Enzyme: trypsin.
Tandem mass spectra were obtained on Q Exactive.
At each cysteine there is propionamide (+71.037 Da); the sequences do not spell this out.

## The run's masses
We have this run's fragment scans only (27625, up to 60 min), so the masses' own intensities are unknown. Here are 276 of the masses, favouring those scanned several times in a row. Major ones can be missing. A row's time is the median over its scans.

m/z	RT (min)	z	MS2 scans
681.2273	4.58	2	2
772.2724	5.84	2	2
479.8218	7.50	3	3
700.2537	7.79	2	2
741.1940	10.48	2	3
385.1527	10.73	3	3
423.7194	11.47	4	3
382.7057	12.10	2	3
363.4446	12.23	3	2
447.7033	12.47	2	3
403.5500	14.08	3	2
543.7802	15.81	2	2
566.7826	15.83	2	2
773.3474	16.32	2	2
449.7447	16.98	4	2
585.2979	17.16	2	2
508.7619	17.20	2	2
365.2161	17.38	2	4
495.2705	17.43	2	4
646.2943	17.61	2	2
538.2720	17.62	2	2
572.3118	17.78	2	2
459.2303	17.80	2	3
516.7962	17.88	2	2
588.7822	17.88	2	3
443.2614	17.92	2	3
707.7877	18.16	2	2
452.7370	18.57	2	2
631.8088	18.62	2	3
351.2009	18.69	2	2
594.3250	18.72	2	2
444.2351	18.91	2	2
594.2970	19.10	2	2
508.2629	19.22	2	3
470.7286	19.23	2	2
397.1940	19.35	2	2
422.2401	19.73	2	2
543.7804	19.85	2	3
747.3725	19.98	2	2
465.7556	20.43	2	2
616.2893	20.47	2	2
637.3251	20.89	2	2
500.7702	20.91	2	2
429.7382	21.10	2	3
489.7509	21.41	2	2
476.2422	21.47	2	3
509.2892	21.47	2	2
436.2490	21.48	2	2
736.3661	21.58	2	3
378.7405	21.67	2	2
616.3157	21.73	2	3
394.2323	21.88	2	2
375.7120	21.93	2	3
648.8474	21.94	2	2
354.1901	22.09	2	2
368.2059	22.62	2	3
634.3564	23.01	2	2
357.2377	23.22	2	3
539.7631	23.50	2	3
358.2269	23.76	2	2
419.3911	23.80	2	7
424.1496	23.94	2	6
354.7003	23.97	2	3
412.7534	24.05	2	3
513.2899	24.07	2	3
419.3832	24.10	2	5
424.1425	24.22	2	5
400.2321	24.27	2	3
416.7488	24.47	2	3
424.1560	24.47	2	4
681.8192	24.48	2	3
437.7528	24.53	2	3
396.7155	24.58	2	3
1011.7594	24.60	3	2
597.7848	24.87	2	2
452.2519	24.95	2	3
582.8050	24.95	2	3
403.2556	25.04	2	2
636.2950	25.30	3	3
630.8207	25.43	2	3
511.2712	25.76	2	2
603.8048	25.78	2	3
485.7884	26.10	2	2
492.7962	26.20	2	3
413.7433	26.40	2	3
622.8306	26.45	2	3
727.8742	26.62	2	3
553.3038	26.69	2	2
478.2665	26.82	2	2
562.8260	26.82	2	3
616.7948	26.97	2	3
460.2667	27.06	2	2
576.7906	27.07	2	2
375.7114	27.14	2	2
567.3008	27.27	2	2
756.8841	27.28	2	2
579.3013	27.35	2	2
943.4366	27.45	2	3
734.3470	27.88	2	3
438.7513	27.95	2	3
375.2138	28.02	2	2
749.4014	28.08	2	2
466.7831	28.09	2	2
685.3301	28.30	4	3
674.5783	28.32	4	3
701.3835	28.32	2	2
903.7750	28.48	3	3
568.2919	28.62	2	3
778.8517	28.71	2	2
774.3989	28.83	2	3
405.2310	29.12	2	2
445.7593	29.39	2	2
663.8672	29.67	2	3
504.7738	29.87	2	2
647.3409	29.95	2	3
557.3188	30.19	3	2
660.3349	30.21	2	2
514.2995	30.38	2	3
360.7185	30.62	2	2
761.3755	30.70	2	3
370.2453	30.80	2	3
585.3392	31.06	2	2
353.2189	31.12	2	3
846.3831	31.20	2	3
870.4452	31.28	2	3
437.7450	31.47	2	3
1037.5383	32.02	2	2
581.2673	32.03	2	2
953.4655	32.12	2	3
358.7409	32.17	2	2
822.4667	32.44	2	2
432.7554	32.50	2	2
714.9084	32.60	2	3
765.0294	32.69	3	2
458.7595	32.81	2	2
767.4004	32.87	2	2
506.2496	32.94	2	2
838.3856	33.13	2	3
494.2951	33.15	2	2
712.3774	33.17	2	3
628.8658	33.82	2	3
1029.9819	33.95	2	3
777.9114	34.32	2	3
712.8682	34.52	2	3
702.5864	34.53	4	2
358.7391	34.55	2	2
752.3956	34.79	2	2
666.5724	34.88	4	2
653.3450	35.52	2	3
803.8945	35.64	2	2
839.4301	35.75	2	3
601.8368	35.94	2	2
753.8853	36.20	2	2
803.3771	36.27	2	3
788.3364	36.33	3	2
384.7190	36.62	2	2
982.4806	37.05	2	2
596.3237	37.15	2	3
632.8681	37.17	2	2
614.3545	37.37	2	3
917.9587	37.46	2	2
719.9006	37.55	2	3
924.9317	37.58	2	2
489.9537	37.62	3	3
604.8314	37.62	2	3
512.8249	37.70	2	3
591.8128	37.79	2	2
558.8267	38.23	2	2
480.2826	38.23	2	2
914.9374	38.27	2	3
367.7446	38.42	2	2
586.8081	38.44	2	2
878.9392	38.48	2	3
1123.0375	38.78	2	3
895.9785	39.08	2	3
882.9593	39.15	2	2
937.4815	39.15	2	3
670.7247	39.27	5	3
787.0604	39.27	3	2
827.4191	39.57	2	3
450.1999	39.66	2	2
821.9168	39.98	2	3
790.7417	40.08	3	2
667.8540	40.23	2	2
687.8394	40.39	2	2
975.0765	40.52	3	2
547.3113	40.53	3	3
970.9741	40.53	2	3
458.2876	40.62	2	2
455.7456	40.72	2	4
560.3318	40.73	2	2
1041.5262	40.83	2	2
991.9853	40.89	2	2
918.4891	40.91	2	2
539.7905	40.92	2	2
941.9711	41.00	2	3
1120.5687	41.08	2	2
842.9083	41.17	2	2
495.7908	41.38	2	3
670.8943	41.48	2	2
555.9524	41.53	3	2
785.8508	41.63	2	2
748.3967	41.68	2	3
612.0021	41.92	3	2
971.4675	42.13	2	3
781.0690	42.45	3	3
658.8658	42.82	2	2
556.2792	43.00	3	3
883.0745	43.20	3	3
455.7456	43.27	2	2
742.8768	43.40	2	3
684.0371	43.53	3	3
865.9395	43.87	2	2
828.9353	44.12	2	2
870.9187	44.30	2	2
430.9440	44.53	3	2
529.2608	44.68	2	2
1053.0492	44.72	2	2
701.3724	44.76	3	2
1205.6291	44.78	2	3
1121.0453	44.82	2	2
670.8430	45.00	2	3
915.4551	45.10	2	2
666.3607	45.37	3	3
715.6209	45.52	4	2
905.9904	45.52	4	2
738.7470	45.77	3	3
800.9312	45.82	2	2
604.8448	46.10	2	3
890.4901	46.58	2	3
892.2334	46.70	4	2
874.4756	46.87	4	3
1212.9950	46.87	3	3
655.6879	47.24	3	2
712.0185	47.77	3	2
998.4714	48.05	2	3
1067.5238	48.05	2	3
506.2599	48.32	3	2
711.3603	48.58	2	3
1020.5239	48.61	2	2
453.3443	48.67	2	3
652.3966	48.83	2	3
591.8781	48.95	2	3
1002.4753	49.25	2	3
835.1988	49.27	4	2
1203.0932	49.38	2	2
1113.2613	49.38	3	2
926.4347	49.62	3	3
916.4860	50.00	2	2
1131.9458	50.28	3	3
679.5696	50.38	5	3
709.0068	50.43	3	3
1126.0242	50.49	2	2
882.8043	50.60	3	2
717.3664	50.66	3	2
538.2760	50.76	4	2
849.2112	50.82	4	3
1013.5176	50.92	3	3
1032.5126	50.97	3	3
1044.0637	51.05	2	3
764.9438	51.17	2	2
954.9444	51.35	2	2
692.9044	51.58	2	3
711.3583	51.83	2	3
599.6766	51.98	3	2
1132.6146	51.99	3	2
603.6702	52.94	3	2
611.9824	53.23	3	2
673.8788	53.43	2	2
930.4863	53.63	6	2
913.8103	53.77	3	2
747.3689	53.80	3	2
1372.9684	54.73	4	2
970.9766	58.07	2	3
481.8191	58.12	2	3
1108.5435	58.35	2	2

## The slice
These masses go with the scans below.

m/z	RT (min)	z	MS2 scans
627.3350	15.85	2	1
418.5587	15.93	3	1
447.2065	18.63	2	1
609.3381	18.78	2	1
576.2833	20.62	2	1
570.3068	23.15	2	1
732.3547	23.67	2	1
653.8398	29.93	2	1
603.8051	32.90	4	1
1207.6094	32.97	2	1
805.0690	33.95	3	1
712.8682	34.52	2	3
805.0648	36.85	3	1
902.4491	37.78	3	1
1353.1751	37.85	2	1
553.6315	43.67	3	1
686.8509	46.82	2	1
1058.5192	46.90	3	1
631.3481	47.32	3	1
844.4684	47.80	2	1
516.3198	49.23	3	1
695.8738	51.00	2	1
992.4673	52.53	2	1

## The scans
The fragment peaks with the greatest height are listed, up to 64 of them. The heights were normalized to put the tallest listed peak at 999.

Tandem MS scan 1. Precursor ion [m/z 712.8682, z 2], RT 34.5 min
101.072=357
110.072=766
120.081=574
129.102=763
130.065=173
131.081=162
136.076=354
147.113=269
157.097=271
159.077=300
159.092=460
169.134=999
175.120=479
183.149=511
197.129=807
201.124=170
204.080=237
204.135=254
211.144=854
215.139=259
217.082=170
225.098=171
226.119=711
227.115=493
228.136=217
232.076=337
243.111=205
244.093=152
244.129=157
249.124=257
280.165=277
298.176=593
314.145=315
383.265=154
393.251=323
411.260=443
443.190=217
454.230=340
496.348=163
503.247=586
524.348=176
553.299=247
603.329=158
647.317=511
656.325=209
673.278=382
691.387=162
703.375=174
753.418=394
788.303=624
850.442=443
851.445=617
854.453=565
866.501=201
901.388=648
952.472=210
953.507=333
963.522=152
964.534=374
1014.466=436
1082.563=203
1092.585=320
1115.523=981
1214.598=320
Assignment: IPVTLIDTEESHA
Posterior probability: 99%
Peak identities: 110.07 (immonium H); 183.15 (a2+); 211.14 (b2+); 227.12 (y2+); 280.17 (PVT-H2O internal); 298.18 (PVT internal); 314.15 (y3+); 383.27 (a4+); 393.25 (b4-H2O+); 411.26 (b4+); 443.19 (y4+); 496.35 (a5+); 524.35 (b5+); 647.32 (y12-H2O++); 656.33 (y12++); 673.28 (y6+); 788.30 (y7+); 901.39 (y8+); 964.53 (b9-H2O+); 1014.47 (y9+); 1115.52 (y10+); 1214.60 (y11+)
Probably mixed in: GVSADQISIVSYGK (2+), giving 147.11 (y1+); 157.10 (b2+); 204.14 (y2+); 244.13 (b3+); 454.23 (y4+); 553.30 (y5+); 753.42 (y7+); 866.50 (y8+)

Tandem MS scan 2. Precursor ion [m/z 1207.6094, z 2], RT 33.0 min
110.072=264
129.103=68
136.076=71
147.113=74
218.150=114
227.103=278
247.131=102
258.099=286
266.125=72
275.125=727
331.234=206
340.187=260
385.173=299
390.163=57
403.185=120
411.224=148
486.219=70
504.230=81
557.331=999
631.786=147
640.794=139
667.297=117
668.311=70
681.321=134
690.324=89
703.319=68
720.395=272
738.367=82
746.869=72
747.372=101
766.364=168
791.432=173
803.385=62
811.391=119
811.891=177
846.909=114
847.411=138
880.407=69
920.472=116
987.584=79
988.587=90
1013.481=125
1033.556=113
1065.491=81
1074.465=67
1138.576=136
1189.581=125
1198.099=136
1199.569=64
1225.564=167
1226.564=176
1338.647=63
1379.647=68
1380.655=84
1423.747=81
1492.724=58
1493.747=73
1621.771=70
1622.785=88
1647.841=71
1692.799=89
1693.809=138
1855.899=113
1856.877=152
Assignment: HHQTYVNNANTVLEAYPELAK at M+2
Posterior probability: 99%
Peak identities: 110.07 (immonium H); 129.10 (y1-H2O+); 136.08 (immonium Y); 147.11 (y1+); 218.15 (y2+); 227.10 (PE internal); 247.13 (a2+); 266.13 (HQ internal); 275.13 (b2+); 331.23 (y3+); 340.19 (PEL internal); 385.17 (b3-H2O+); 403.19 (b3+); 411.22 (PELA internal); 486.22 (b4-H2O+); 504.23 (b4+); 557.33 (y5+); 631.79 (b11-H2O++); 640.79 (b11++); 667.30 (b5+); 681.32 (b12-H2O++); 690.32 (b12++); 720.40 (y6+); 738.37 (a6+); 746.87 (b13++); 747.37 (b13++ iso1); 766.36 (b6+); 791.43 (y7+); 811.39 (b14++); 811.89 (b14++ iso1); 846.91 (b15++); 847.41 (b15++ iso1); 880.41 (b7+); 920.47 (y8+); 1033.56 (y9+); 1065.49 (b9+); 1198.10 (parent-NH3++); 1379.65 (b12+); 1380.66 (b12+ iso1); 1492.72 (b13+); 1621.77 (b14+); 1622.79 (b14+ iso1); 1692.80 (b15+); 1693.81 (b15+ iso1)

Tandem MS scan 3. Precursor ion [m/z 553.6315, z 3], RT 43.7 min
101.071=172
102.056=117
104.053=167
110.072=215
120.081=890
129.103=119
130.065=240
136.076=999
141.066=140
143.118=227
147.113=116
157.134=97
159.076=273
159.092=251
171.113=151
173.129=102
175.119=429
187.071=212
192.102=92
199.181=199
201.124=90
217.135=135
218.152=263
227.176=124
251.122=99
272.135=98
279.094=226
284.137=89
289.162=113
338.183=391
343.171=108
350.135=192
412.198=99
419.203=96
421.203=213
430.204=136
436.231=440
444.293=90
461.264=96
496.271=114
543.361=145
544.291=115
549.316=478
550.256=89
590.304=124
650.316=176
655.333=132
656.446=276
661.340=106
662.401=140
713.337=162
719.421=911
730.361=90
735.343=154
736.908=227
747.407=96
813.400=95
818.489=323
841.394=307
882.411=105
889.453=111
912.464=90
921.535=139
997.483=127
Assignment: GESRPWQVGLLFNR
Posterior probability: 99%
Peak identities: 101.07 (immonium Q); 102.06 (immonium E); 120.08 (immonium F); 143.12 (GL-CO internal); 159.08 (a2+); 159.09 (immonium W); 171.11 (GL internal); 175.12 (y1+); 187.07 (b2+); 199.18 (LL-CO internal); 227.18 (LL internal); 272.14 (y2-NH3+); 284.14 (PW internal); 289.16 (y2+); 412.20 (b4-H2O+); 419.20 (y3-NH3+); 421.20 (b7++); 430.20 (b4+); 436.23 (y3+); 549.32 (y4+); 662.40 (y5+); 713.34 (b6+); 719.42 (y6+); 736.91 (y12++); 813.40 (a7+); 818.49 (y7+); 841.39 (b7+); 997.48 (b9+)

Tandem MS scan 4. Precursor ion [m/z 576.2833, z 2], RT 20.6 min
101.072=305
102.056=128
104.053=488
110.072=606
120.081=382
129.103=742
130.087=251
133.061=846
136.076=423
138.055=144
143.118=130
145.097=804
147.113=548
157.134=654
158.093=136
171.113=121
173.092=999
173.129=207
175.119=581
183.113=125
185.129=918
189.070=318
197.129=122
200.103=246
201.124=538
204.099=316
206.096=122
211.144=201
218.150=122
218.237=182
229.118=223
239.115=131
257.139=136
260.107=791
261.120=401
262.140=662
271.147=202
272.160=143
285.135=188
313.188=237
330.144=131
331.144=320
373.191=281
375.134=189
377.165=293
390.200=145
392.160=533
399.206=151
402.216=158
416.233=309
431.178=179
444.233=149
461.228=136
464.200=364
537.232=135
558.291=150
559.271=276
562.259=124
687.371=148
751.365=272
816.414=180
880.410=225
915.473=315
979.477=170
Assignment: TAVETLM[+15.9949]NEK
Posterior probability: 99%
Peak identities: 102.06 (immonium E); 104.05 (immonium M); 129.10 (y1-H2O+); 130.09 (y1-NH3+); 145.10 (a2+); 147.11 (y1+); 173.09 (b2+); 272.16 (b3+); 390.20 (y3+); 537.23 (y4+); 687.37 (y6-CH4SO+); 751.37 (y6+); 816.41 (y7-CH4SO+); 880.41 (y7+); 915.47 (y8-CH4SO+); 979.48 (y8+)

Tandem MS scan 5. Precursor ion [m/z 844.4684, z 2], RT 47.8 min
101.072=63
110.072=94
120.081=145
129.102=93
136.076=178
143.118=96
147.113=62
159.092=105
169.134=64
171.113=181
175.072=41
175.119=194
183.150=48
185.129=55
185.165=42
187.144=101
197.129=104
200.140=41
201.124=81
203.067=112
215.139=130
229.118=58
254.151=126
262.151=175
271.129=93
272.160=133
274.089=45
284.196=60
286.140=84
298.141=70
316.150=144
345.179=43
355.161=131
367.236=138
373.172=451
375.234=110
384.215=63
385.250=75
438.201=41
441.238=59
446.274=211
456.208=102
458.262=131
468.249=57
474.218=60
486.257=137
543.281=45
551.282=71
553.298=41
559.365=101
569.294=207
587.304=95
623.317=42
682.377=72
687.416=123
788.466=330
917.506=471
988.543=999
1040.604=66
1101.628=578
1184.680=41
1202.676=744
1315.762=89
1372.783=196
Assignment: SDIGLTLAETQIALSR
Posterior probability: 99%
Peak identities: 101.07 (immonium Q); 143.12 (IG-CO internal); 171.11 (IG internal); 175.07 (a2+); 175.12 (y1+); 185.13 (LA internal); 187.14 (LT-CO internal); 197.13 (LT-H2O internal); 201.12 (LS internal); 203.07 (b2+); 215.14 (LT internal); 229.12 (DI internal); 254.15 (GLT-H2O internal); 262.15 (y2+); 272.16 (GLT internal); 284.20 (IGL internal); 286.14 (DIG internal); 298.14 (b3-H2O+); 316.15 (b3+); 345.18 (a4+); 355.16 (b4-H2O+); 373.17 (b4+); 375.23 (y3+); 446.27 (y4+); 458.26 (a5+); 468.25 (b5-H2O+); 486.26 (b5+); 569.29 (b6-H2O+); 587.30 (b6+); 682.38 (b7-H2O+); 687.42 (y6+); 788.47 (y7+); 917.51 (y8+); 988.54 (y9+); 1101.63 (y10+); 1202.68 (y11+); 1315.76 (y12+); 1372.78 (y13+)

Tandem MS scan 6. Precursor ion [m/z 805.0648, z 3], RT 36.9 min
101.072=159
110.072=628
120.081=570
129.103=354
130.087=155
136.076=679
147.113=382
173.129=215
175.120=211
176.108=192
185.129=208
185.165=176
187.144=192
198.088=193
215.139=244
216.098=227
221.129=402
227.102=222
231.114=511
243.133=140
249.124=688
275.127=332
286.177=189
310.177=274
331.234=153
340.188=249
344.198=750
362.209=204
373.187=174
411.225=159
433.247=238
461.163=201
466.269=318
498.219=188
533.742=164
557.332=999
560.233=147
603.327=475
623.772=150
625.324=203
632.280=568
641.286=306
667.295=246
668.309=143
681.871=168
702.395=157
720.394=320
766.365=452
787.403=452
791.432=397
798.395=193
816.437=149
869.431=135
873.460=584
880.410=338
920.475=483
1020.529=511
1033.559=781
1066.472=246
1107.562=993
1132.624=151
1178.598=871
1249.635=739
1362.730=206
Assignment: HHQTYVNN[+0.9840]ANTVLEAYPELAK
Posterior probability: 90%
Also possible: HHQTYVN[+0.9840]NANTVLEAYPELAK (5%)
Too few site-determining ions to place the modification firmly.
Peak identities, taking the likeliest candidate: 101.07 (immonium Q); 110.07 (immonium H); 129.10 (y1-H2O+); 130.09 (y1-NH3+); 136.08 (immonium Y); 147.11 (y1+); 275.13 (b2+); 331.23 (y3+); 340.19 (PEL internal); 411.23 (PELA internal); 498.22 (b8++); 533.74 (b9++); 557.33 (y5+); 632.28 (b11-H2O++); 641.29 (b11++); 667.30 (b5+); 720.39 (y6+); 766.37 (b6+); 791.43 (y7+); 880.41 (b7+); 920.48 (y8+); 1033.56 (y9+); 1066.47 (b9+); 1132.62 (y10+)

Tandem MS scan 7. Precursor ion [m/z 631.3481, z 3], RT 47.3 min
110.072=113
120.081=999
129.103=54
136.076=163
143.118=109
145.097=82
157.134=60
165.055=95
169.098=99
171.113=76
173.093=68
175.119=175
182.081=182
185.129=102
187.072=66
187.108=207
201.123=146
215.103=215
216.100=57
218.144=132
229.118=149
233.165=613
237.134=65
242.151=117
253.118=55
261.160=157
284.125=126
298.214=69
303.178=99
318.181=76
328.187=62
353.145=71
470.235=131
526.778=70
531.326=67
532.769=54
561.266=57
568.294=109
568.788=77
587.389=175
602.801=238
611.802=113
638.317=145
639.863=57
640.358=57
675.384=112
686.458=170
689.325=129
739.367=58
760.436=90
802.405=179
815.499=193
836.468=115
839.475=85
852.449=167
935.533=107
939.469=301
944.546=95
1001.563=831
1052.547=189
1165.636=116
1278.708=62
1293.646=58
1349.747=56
Assignment: VDSAGLALLLHLQEEQR
Posterior probability: 99%
Peak identities: 110.07 (immonium H); 175.12 (y1+); 187.11 (a2+); 215.10 (b2+); 216.10 (SAG internal); 242.15 (AGL internal); 284.13 (b3-H2O+); 298.21 (LAL internal); 303.18 (y2+); 470.24 (y7++); 526.78 (y8++); 561.27 (y4+); 639.86 (y10++); 675.38 (y11++); 689.33 (y5+); 760.44 (y13++); 802.41 (y6+); 839.48 (y15++); 939.47 (y7+); 1052.55 (y8+); 1165.64 (y9+); 1278.71 (y10+); 1349.75 (y11+)
Probably mixed in: FLGEEVSLVLR (2+), giving 261.16 (b2+); 318.18 (b3+); 587.39 (y5+); 686.46 (y6+); 815.50 (y7+); 944.55 (y8+); 1001.56 (y9+)

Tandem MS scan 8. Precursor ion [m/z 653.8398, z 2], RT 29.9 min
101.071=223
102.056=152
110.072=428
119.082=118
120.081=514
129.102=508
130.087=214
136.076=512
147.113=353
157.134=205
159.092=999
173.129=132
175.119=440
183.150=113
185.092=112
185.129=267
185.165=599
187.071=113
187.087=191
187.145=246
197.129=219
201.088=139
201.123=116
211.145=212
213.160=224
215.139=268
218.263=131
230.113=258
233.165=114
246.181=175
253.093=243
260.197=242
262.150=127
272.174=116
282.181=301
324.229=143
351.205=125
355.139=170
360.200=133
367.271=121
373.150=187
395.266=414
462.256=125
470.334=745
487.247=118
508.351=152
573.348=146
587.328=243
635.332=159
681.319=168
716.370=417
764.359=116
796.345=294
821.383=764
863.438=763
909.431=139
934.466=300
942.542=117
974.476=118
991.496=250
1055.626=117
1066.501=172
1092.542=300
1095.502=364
Assignment: LTTQFENLANR
Posterior probability: 98%
Peak identities: 101.07 (immonium Q); 102.06 (immonium E); 120.08 (immonium F); 175.12 (y1+); 187.15 (a2+); 197.13 (b2-H2O+); 215.14 (b2+); 360.20 (y3+); 487.25 (y8-H2O++); 587.33 (y5+); 716.37 (y6+); 863.44 (y7+); 974.48 (y8-NH3+); 991.50 (y8+); 1092.54 (y9+)
Probably mixed in: EGWLGCQTDVK (2+), giving 147.11 (y1+); 187.07 (b2+); 246.18 (y2+); 373.15 (b3+); 462.26 (y4+); 764.36 (y6+); 821.38 (y7+); 934.47 (y8+)

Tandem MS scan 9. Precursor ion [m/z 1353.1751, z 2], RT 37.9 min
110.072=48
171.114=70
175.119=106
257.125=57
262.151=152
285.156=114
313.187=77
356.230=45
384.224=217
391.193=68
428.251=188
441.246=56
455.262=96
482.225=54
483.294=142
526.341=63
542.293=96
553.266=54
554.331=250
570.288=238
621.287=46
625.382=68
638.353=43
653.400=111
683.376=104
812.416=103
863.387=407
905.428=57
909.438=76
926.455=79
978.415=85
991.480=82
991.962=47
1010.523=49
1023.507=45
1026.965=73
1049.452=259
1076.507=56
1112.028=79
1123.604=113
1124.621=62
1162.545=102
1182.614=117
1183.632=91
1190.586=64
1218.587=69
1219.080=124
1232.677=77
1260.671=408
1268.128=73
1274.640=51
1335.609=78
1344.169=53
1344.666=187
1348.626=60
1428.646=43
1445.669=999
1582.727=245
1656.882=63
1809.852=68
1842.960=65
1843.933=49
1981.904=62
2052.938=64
Assignment: AVVGGVAVAGDNIHPWIADNQTEESR
Posterior probability: 99%
Peak identities: 110.07 (immonium H); 171.11 (b2+); 175.12 (y1+); 262.15 (y2+); 285.16 (GGVA internal); 313.19 (VVGG internal); 356.23 (a5+); 384.22 (b5+); 391.19 (y3+); 483.29 (b6+); 554.33 (b7+); 621.29 (y5+); 653.40 (b8+); 863.39 (y7+); 905.43 (y15++); 978.42 (y8+); 1010.52 (b12+); 1026.97 (y18++); 1049.45 (y9+); 1076.51 (y19++); 1112.03 (y20++); 1123.60 (b13+); 1162.55 (y10+); 1218.59 (y23++); 1219.08 (y23++ iso1); 1232.68 (a14+); 1260.67 (b14+); 1268.13 (y24++); 1344.17 (parent-H2O++); 1344.67 (parent-NH3++); 1348.63 (y11+); 1428.65 (y12-NH3+); 1445.67 (y12+); 1582.73 (y13+); 1656.88 (b17+); 1809.85 (y15+); 1842.96 (b19+); 1981.90 (y17+); 2052.94 (y18+)

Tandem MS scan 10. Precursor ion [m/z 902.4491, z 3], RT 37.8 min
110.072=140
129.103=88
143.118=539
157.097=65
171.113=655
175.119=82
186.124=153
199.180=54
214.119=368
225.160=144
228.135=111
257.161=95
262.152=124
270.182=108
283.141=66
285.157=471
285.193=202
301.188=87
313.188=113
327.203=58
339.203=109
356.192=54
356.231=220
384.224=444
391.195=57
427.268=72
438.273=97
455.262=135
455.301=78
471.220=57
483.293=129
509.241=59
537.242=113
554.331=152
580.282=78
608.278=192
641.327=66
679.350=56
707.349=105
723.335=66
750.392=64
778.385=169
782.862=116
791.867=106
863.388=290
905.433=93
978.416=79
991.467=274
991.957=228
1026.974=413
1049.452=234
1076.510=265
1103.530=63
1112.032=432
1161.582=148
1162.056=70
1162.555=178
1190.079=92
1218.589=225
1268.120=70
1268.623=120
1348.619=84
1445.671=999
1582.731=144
Same neutral mass as scan 9, in a different charge state and at about the same time. The peaks in common include that scan's y12+, y13+, y15++, y18++, y19++, y20++, y23++ and y24++.
Assignment: AVVGGVAVAGDNIHPWIADNQTEESR
Posterior probability: 99%
Peak identities: 110.07 (immonium H); 129.10 (VG-CO internal); 143.12 (a2+); 157.10 (VG internal); 171.11 (b2+); 175.12 (y1+); 214.12 (VGG internal); 228.14 (NI internal); 262.15 (y2+); 270.18 (b3+); 285.16 (GGVA internal); 313.19 (VVGG internal); 327.20 (b4+); 356.23 (a5+); 384.22 (b5+); 391.20 (y3+); 455.30 (a6+); 483.29 (b6+); 554.33 (b7+); 723.34 (y12++); 782.86 (y13-H2O++); 791.87 (y13++); 863.39 (y7+); 905.43 (y15++); 978.42 (y8+); 1026.97 (y18++); 1049.45 (y9+); 1076.51 (y19++); 1112.03 (y20++); 1190.08 (y22++); 1218.59 (y23++); 1268.12 (y24++); 1268.62 (y24++ iso1); 1348.62 (y11+); 1445.67 (y12+); 1582.73 (y13+)

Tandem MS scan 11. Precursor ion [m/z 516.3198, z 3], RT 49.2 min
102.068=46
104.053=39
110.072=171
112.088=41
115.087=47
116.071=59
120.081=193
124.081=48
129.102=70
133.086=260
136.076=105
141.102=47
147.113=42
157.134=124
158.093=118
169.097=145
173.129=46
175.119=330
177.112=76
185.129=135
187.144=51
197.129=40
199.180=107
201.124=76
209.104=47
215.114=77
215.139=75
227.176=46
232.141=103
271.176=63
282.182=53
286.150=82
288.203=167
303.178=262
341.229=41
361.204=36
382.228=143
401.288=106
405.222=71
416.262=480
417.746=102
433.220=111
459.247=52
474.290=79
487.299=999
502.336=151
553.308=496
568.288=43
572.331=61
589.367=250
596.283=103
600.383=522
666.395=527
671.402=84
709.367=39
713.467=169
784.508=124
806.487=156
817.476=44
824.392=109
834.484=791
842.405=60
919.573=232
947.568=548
Assignment: ALRPDIPALIALAGR
Posterior probability: 99%
Peak identities: 112.09 (immonium R-NH3); 141.10 (PA-CO internal); 157.13 (a2+); 158.09 (y1-NH3+); 169.10 (PA internal); 175.12 (y1+); 185.13 (b2+); 199.18 (LI-CO internal); 215.11 (y2-NH3+); 227.18 (LI internal); 232.14 (y2+); 282.18 (IPA internal); 286.15 (y3-NH3+); 303.18 (y3+); 341.23 (b3+); 382.23 (b7++); 416.26 (y4+); 417.75 (b8++); 474.29 (b9++); 487.30 (y5+); 553.31 (b5+); 600.38 (y6+); 666.40 (b6+); 713.47 (y7+); 784.51 (y8+); 806.49 (a8+); 834.48 (b8+); 919.57 (a9+); 947.57 (b9+)
Probably mixed in: ELAHYLDISTLLR (3+), giving 288.20 (y2+); 401.29 (y3+); 502.34 (y4+); 589.37 (y5+); 817.48 (y7+); 842.41 (b7+)

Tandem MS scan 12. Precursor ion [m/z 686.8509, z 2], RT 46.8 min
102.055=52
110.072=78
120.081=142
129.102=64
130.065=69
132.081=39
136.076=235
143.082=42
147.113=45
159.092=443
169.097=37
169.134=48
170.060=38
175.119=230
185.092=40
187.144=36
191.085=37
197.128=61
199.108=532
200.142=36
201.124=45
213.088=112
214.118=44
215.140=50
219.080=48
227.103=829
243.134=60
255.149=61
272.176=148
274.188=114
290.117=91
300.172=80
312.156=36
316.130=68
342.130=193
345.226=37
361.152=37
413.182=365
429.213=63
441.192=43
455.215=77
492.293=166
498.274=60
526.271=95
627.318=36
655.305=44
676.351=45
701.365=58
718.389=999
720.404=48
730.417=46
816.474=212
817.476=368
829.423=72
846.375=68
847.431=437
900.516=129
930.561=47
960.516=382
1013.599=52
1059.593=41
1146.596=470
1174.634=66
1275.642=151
Assignment: PEWLEPEFGIR
Posterior probability: 99%
Peak identities: 102.06 (immonium E); 120.08 (immonium F); 159.09 (immonium W); 175.12 (y1+); 199.11 (a2+); 215.14 (LE-CO internal); 227.10 (b2+); 243.13 (LE internal); 272.18 (WL-CO internal); 300.17 (WL internal); 316.13 (EW internal); 345.23 (y3+); 413.18 (b3+); 429.21 (EWL internal); 492.29 (y4+); 498.27 (a4+); 526.27 (b4+); 627.32 (a5+); 655.31 (b5+); 701.37 (y6-NH3+); 718.39 (y6+); 829.42 (y7-H2O+); 847.43 (y7+); 960.52 (y8+); 1146.60 (y9+); 1275.64 (y10+)

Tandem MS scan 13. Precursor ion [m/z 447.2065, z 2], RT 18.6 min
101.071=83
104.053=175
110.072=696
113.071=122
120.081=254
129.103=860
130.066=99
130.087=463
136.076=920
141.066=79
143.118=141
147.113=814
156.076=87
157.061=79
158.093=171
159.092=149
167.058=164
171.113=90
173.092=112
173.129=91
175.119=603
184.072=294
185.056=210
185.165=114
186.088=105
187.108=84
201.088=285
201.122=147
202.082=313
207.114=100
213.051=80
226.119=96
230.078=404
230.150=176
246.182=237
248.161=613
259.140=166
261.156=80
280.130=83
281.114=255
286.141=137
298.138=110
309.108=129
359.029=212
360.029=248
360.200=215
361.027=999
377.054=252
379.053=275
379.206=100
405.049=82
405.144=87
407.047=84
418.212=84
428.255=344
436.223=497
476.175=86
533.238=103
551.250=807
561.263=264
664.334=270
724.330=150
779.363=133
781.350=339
Assignment: NDIDGMTK
Posterior probability: 99%
Peak identities: 104.05 (immonium M); 129.10 (y1-H2O+); 130.09 (y1-NH3+); 147.11 (y1+); 202.08 (a2+); 213.05 (b2-NH3+); 230.08 (b2+); 230.15 (y2-H2O+); 248.16 (y2+); 286.14 (IDG internal); 405.14 (DGMT internal); 418.21 (y4-H2O+); 436.22 (y4+); 533.24 (y5-H2O+); 551.25 (y5+); 664.33 (y6+); 779.36 (y7+)

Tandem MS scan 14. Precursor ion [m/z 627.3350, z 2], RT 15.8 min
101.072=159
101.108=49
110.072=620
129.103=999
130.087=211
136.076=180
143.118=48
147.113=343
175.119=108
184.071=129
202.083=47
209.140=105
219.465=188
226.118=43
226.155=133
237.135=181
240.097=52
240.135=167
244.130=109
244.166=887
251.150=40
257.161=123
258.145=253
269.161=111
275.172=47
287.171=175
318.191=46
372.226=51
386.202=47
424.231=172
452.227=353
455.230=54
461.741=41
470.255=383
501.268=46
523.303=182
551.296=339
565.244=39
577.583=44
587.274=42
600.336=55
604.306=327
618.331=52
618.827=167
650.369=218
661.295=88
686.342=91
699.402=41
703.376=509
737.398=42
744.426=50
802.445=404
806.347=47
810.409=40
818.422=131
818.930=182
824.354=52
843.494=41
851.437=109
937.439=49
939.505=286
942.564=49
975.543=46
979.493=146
Assignment: GSGIHVVSNQQK
Posterior probability: 99%
Peak identities: 101.07 (immonium Q); 101.11 (immonium K); 110.07 (immonium H); 129.10 (y1-H2O+); 130.09 (y1-NH3+); 147.11 (y1+); 184.07 (b3-H2O+); 202.08 (b3+); 209.14 (HV-CO internal); 237.14 (HV internal); 251.15 (IH internal); 257.16 (y2-H2O+); 258.15 (y2-NH3+); 275.17 (y2+); 386.20 (y3-NH3+); 424.23 (a5+); 452.23 (b5+); 461.74 (y8-NH3++); 470.26 (y8++); 523.30 (a6+); 551.30 (b6+); 604.31 (y5+); 618.33 (parent-H2O++); 618.83 (parent-NH3++); 650.37 (b7+); 703.38 (y6+); 737.40 (b8+); 802.45 (y7+); 851.44 (b9+); 939.51 (y8+); 979.49 (b10+)

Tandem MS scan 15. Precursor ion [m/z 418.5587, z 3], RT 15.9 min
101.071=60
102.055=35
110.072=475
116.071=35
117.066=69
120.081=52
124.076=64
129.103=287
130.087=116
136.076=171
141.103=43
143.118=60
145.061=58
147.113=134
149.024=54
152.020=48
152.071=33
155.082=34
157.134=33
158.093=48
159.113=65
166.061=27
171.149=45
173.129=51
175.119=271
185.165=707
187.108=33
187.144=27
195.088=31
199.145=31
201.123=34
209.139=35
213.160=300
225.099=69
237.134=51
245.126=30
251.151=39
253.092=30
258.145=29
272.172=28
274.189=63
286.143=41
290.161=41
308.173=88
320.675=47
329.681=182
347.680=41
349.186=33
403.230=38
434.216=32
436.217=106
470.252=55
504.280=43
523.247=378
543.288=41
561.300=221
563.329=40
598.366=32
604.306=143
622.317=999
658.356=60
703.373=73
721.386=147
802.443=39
The same neutral mass as scan 14, at another charge and at about the same time. Shared peaks include scan 14's y1+, y5+, y6+, y7+ and y8++.
Assignment: GSGIHVVSNQQK
Posterior probability: 99%
Peak identities: 101.07 (immonium Q); 110.07 (immonium H); 117.07 (a2+); 129.10 (y1-H2O+); 130.09 (y1-NH3+); 145.06 (b2+); 147.11 (y1+); 258.15 (y2-NH3+); 403.23 (y3+); 434.22 (b5-H2O+); 470.25 (y8++); 604.31 (y5+); 703.37 (y6+); 802.44 (y7+)

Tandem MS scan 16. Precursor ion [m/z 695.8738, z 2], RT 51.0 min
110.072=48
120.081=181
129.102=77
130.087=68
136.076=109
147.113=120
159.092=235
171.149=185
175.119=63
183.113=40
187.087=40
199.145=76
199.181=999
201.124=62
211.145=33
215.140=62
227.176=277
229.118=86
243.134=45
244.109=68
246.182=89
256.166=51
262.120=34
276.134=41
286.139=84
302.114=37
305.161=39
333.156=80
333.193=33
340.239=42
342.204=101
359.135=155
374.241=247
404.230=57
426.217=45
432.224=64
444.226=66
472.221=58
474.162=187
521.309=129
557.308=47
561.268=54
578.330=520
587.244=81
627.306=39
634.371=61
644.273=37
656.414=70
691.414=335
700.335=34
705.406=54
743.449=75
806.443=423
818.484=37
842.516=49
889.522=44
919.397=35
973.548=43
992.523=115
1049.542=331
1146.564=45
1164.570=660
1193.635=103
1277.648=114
Assignment: ILDGWDIGFGAVK
Posterior probability: 99%
Peak identities: 120.08 (immonium F); 129.10 (y1-H2O+); 130.09 (y1-NH3+); 147.11 (y1+); 159.09 (immonium W); 199.18 (a2+); 201.12 (LD-CO internal); 227.18 (b2+); 229.12 (LD internal); 244.11 (GW internal); 246.18 (y2+); 262.12 (GFG internal); 276.13 (FGA internal); 286.14 (LDG internal); 302.11 (WD internal); 333.16 (GFGA internal); 342.20 (b3+); 359.14 (DGW internal); 374.24 (y4+); 472.22 (LDGW internal); 474.16 (DGWD internal); 521.31 (y5+); 578.33 (y6+); 691.41 (y7+); 700.34 (b6+); 806.44 (y8+); 992.52 (y9+); 1049.54 (y10+); 1146.56 (y11-H2O+); 1164.57 (y11+); 1277.65 (y12+)
Probably mixed in: VVGYMVSPLLWK (2+), giving 199.15 (b2+); 256.17 (b3+); 333.19 (y2+); 656.41 (y5+); 743.45 (y6+); 842.52 (y7+); 1193.64 (y10+)

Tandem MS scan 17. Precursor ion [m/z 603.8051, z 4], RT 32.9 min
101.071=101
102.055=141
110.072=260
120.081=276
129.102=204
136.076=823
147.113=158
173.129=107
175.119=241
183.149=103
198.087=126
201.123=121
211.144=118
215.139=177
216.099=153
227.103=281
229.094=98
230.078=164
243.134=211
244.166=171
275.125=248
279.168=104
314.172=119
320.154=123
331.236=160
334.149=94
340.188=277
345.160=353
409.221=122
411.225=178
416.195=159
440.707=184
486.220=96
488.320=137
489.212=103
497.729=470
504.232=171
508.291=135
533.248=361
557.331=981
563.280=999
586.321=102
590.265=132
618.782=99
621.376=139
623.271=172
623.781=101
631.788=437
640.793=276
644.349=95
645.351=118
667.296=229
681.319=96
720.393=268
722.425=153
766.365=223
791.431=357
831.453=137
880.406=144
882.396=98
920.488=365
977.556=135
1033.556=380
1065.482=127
Against scan 6, this peptide measures about 0.98 Da lighter. The peaks in common include that scan's b6+, b7+, y1+, y3+, y5+, y6+, y7+ and y9+. Moved by the same mass, divided by the ion's charge: that scan's b8++ to 497.73, b9+ to 1065.48, b9++ to 533.25, b11++ to 640.79.
Assignment: HHQTYVNNANTVLEAYPELAK
Posterior probability: 75%
Also possible: HHQTYVNNANTVLESFPELAK (20%)
The evidence is split between these peptides.
Peak identities, taking the likeliest candidate: 101.07 (immonium Q); 102.06 (immonium E); 110.07 (immonium H); 129.10 (y1-H2O+); 136.08 (immonium Y); 147.11 (y1+); 198.09 (NT-H2O internal); 201.12 (y2-NH3+); 215.14 (LE-CO internal); 216.10 (NT internal); 227.10 (PE internal); 229.09 (NN internal); 243.13 (LE internal); 275.13 (b2+); 279.17 (y5++); 314.17 (LEA internal); 331.24 (y3+); 334.15 (b5++); 340.19 (PEL internal); 411.23 (PELA internal); 440.71 (b7++); 486.22 (b4-H2O+); 489.21 (b8-NH3++); 497.73 (b8++); 504.23 (b4+); 533.25 (b9++); 557.33 (y5+); 590.27 (b10++); 631.79 (b11-H2O++); 640.79 (b11++); 667.30 (b5+); 681.32 (b12-H2O++); 720.39 (y6+); 766.37 (b6+); 791.43 (y7+); 880.41 (b7+); 1033.56 (y9+); 1065.48 (b9+)

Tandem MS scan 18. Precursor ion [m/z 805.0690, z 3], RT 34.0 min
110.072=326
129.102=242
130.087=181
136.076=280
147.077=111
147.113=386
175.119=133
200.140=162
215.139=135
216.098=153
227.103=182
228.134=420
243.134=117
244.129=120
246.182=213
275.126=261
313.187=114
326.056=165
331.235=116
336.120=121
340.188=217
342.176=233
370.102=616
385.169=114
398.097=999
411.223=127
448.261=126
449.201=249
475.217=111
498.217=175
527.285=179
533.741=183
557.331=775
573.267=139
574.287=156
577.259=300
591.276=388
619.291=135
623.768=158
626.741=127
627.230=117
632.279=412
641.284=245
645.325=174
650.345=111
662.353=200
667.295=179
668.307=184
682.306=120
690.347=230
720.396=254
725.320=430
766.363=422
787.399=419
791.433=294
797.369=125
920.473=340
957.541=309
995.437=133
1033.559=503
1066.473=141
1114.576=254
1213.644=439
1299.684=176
The same precursor as scan 6, but 3 min earlier. The peaks in common include scan 6's b11++, y1+, y3+, y5+, y6+, y7+, y8+ and y9+.
Assignment: HHQTYVNN[+0.9840]ANTVLEAYPELAK
Posterior probability: 65%
Also possible: HHQTYVN[+0.9840]NANTVLEAYPELAK (30%)
Too few site-determining ions to place the modification firmly.
Peak identities, taking the likeliest candidate: 110.07 (immonium H); 129.10 (y1-H2O+); 130.09 (y1-NH3+); 136.08 (immonium Y); 147.11 (y1+); 200.14 (y2-H2O+); 275.13 (b2+); 331.24 (y3+); 340.19 (PEL internal); 385.17 (b3-H2O+); 411.22 (PELA internal); 498.22 (b8++); 533.74 (b9++); 557.33 (y5+); 632.28 (b11-H2O++); 641.28 (b11++); 667.30 (b5+); 682.31 (b12-NH3++); 720.40 (y6+); 766.36 (b6+); 791.43 (y7+); 920.47 (y8+); 995.44 (b8+); 1033.56 (y9+); 1066.47 (b9+)

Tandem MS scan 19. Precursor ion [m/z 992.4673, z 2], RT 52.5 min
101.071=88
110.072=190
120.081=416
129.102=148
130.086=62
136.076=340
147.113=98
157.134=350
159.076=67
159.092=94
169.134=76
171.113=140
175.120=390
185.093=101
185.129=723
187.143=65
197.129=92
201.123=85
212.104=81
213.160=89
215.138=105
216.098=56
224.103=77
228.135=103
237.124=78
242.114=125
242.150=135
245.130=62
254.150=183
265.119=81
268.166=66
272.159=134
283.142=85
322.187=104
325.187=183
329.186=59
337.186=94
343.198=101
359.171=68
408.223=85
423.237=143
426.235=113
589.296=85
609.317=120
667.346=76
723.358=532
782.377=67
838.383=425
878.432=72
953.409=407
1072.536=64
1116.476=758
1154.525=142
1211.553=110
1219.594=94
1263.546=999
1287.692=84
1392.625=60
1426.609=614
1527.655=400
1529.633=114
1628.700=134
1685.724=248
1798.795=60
Assignment: IALGTTYFYDDNWTFR at M+1
Posterior probability: 99%
Peak identities: 120.08 (immonium F); 136.08 (immonium Y); 157.13 (a2+); 159.08 (GT internal); 159.09 (immonium W); 171.11 (LG internal); 175.12 (y1+); 185.13 (b2+); 237.12 (TY-CO internal); 242.15 (ALG internal); 254.15 (LGT-H2O internal); 265.12 (TY internal); 272.16 (LGT internal); 322.19 (y2+); 343.20 (ALGT internal); 423.24 (y3+); 609.32 (y4+); 723.36 (y5+); 838.38 (y6+); 953.41 (y7+); 1116.48 (y8+); 1263.55 (y9+); 1426.61 (y10+); 1527.66 (y11+); 1628.70 (y12+); 1685.72 (y13+); 1798.80 (y14+)

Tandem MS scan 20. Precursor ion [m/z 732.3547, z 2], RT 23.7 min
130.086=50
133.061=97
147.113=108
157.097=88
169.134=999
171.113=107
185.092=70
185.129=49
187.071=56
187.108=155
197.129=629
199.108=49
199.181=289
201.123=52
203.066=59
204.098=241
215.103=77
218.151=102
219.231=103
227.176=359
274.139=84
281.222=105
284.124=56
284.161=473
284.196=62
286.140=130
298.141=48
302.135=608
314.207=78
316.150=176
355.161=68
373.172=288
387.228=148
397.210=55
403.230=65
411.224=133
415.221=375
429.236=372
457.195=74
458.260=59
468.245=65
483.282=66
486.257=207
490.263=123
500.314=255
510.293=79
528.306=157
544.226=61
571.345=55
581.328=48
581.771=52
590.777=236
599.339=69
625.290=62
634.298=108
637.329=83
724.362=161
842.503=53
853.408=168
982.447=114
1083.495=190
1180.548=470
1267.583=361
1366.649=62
Assignment: PVSPTEESFSNAAK
Posterior probability: 99%
Peak identities: 130.09 (y1-NH3+); 147.11 (y1+); 157.10 (SP-CO internal); 169.13 (a2+); 171.11 (PT-CO internal); 185.09 (SP internal); 187.11 (VS internal); 197.13 (b2+); 199.11 (PT internal); 201.12 (y2-NH3+); 218.15 (y2+); 284.16 (b3+); 286.14 (SPT internal); 403.23 (y4+); 457.20 (PTEE internal); 490.26 (y5+); 544.23 (PTEES internal); 581.77 (y11-H2O++); 590.78 (y11++); 625.29 (y12-H2O++); 634.30 (y12++); 637.33 (y6+); 724.36 (y7+); 853.41 (y8+); 982.45 (y9+); 1083.50 (y10+); 1180.55 (y11+); 1267.58 (y12+); 1366.65 (y13+)

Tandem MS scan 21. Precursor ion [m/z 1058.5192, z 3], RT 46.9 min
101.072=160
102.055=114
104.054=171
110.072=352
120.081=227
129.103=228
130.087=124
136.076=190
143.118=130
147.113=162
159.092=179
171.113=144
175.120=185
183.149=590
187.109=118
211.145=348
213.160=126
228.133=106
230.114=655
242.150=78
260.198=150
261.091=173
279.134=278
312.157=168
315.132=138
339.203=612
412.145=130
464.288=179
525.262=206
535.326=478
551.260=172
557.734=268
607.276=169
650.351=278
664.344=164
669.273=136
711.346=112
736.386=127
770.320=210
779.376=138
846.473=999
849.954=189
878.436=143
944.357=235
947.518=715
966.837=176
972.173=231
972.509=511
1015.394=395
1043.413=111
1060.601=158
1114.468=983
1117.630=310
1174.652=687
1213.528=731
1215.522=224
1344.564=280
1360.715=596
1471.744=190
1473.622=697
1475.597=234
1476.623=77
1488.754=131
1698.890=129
Assignment: AVMDDHTCAVVMEPIQGEGGITPVDAGFLK at M+2
Posterior probability: 99%
Peak identities: 101.07 (immonium Q); 102.06 (immonium E); 104.05 (immonium M); 110.07 (immonium H); 120.08 (immonium F); 129.10 (y1-H2O+); 130.09 (y1-NH3+); 143.12 (a2+); 147.11 (y1+); 171.11 (b2+); 183.15 (PI-CO internal); 211.15 (PI internal); 228.13 (GGI internal); 242.15 (IQ internal); 260.20 (y2+); 261.09 (ME internal); 312.16 (PVD internal); 315.13 (QGE internal); 339.20 (PIQ internal); 464.29 (y4+); 535.33 (y5+); 557.73 (b10++); 607.28 (b11++); 650.35 (y6+); 669.27 (b6+); 736.39 (y15-NH3++); 770.32 (b7+); 846.47 (y8+); 849.95 (y17++); 944.36 (b8+); 947.52 (y9+); 1015.39 (b9+); 1060.60 (y10+); 1114.47 (b10+); 1117.63 (y11+); 1174.65 (y12+); 1213.53 (b11+); 1344.56 (b12+); 1360.72 (y14+); 1471.74 (y15-NH3+); 1473.62 (b13+); 1488.75 (y15+); 1698.89 (y17+)

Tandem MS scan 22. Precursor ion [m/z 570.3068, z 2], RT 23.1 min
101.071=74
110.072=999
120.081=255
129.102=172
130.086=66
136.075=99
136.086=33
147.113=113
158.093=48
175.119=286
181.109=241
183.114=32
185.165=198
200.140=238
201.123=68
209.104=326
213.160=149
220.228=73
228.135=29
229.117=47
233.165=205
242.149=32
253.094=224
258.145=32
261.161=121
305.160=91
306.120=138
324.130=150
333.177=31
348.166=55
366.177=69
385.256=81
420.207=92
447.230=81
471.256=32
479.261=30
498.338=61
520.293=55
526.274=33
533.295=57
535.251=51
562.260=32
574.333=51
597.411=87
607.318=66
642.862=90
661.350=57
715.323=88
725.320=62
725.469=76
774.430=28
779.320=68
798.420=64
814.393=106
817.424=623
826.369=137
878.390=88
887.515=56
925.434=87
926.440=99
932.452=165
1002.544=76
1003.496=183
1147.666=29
Assignment: HDIIQISGEK
Posterior probability: 99%
Peak identities: 101.07 (immonium Q); 110.07 (immonium H); 129.10 (y1-H2O+); 130.09 (y1-NH3+); 147.11 (y1+); 253.09 (b2+); 258.15 (y2-H2O+); 333.18 (y3+); 348.17 (b3-H2O+); 366.18 (b3+); 420.21 (y4+); 479.26 (b4+); 533.30 (y5+); 607.32 (b5+); 661.35 (y6+); 774.43 (y7+); 887.52 (y8+); 1002.54 (y9+)
Probably mixed in: NIQAHGVEHQVIPIR (3+), giving 175.12 (y1+); 228.14 (b2+); 385.26 (y3+); 498.34 (y4+); 597.41 (y5+); 725.47 (y6+)

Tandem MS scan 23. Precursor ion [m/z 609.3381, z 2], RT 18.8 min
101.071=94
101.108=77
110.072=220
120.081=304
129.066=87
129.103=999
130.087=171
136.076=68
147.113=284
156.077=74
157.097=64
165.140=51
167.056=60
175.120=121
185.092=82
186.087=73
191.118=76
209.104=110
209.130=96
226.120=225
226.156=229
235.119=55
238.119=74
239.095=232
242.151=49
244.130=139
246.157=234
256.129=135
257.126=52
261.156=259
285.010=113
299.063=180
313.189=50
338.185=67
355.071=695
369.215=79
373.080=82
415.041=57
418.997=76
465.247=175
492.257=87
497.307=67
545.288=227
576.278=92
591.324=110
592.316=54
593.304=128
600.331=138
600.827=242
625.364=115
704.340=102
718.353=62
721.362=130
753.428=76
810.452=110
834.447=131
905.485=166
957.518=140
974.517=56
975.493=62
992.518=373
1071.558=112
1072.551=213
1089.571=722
Assignment: KPSALQQGFNK
Posterior probability: 99%
Peak identities: 101.07 (immonium Q); 101.11 (a1+); 120.08 (immonium F); 129.10 (y1-H2O+); 130.09 (y1-NH3+); 147.11 (y1+); 157.10 (PS-CO internal); 185.09 (PS internal); 186.09 (QG internal); 209.13 (b2-NH3+); 226.16 (b2+); 238.12 (PSA-H2O internal); 242.15 (LQ internal); 244.13 (y2-NH3+); 256.13 (PSA internal); 257.13 (QQ internal); 261.16 (y2+); 313.19 (b3+); 369.22 (PSAL internal); 465.25 (y4+); 497.31 (b5+); 545.29 (y10++); 576.28 (y5-NH3+); 593.30 (y5+); 600.33 (parent-H2O++); 600.83 (parent-NH3++); 625.36 (b6+); 704.34 (y6-NH3+); 721.36 (y6+); 753.43 (b7+); 810.45 (b8+); 834.45 (y7+); 905.49 (y8+); 957.52 (b9+); 974.52 (y9-H2O+); 975.49 (y9-NH3+); 992.52 (y9+); 1071.56 (b10+); 1072.55 (y10-NH3+); 1089.57 (y10+)

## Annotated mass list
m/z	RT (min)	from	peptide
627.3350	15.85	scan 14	GSGIHVVSNQQK
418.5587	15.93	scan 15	GSGIHVVSNQQK
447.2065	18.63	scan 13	NDIDGMTK
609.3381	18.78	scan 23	KPSALQQGFNK
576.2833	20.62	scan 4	TAVETLM[+15.9949]NEK
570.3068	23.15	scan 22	HDIIQISGEK
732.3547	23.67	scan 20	PVSPTEESFSNAAK
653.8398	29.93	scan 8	LTTQFENLANR
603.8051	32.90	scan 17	HHQTYVNNANTVLEAYPELAK (uncertain)
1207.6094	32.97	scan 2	HHQTYVNNANTVLEAYPELAK at M+2
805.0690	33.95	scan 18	HHQTYVNN[+0.9840]ANTVLEAYPELAK (site uncertain)
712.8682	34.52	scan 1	IPVTLIDTEESHA
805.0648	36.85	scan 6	HHQTYVNN[+0.9840]ANTVLEAYPELAK (site uncertain)
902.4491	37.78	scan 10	AVVGGVAVAGDNIHPWIADNQTEESR
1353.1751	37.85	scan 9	AVVGGVAVAGDNIHPWIADNQTEESR
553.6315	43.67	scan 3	GESRPWQVGLLFNR
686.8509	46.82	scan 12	PEWLEPEFGIR
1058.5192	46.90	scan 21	AVMDDHTCAVVMEPIQGEGGITPVDAGFLK at M+2
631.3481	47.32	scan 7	VDSAGLALLLHLQEEQR
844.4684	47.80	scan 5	SDIGLTLAETQIALSR
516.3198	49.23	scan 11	ALRPDIPALIALAGR
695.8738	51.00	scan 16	ILDGWDIGFGAVK
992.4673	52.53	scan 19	IALGTTYFYDDNWTFR at M+1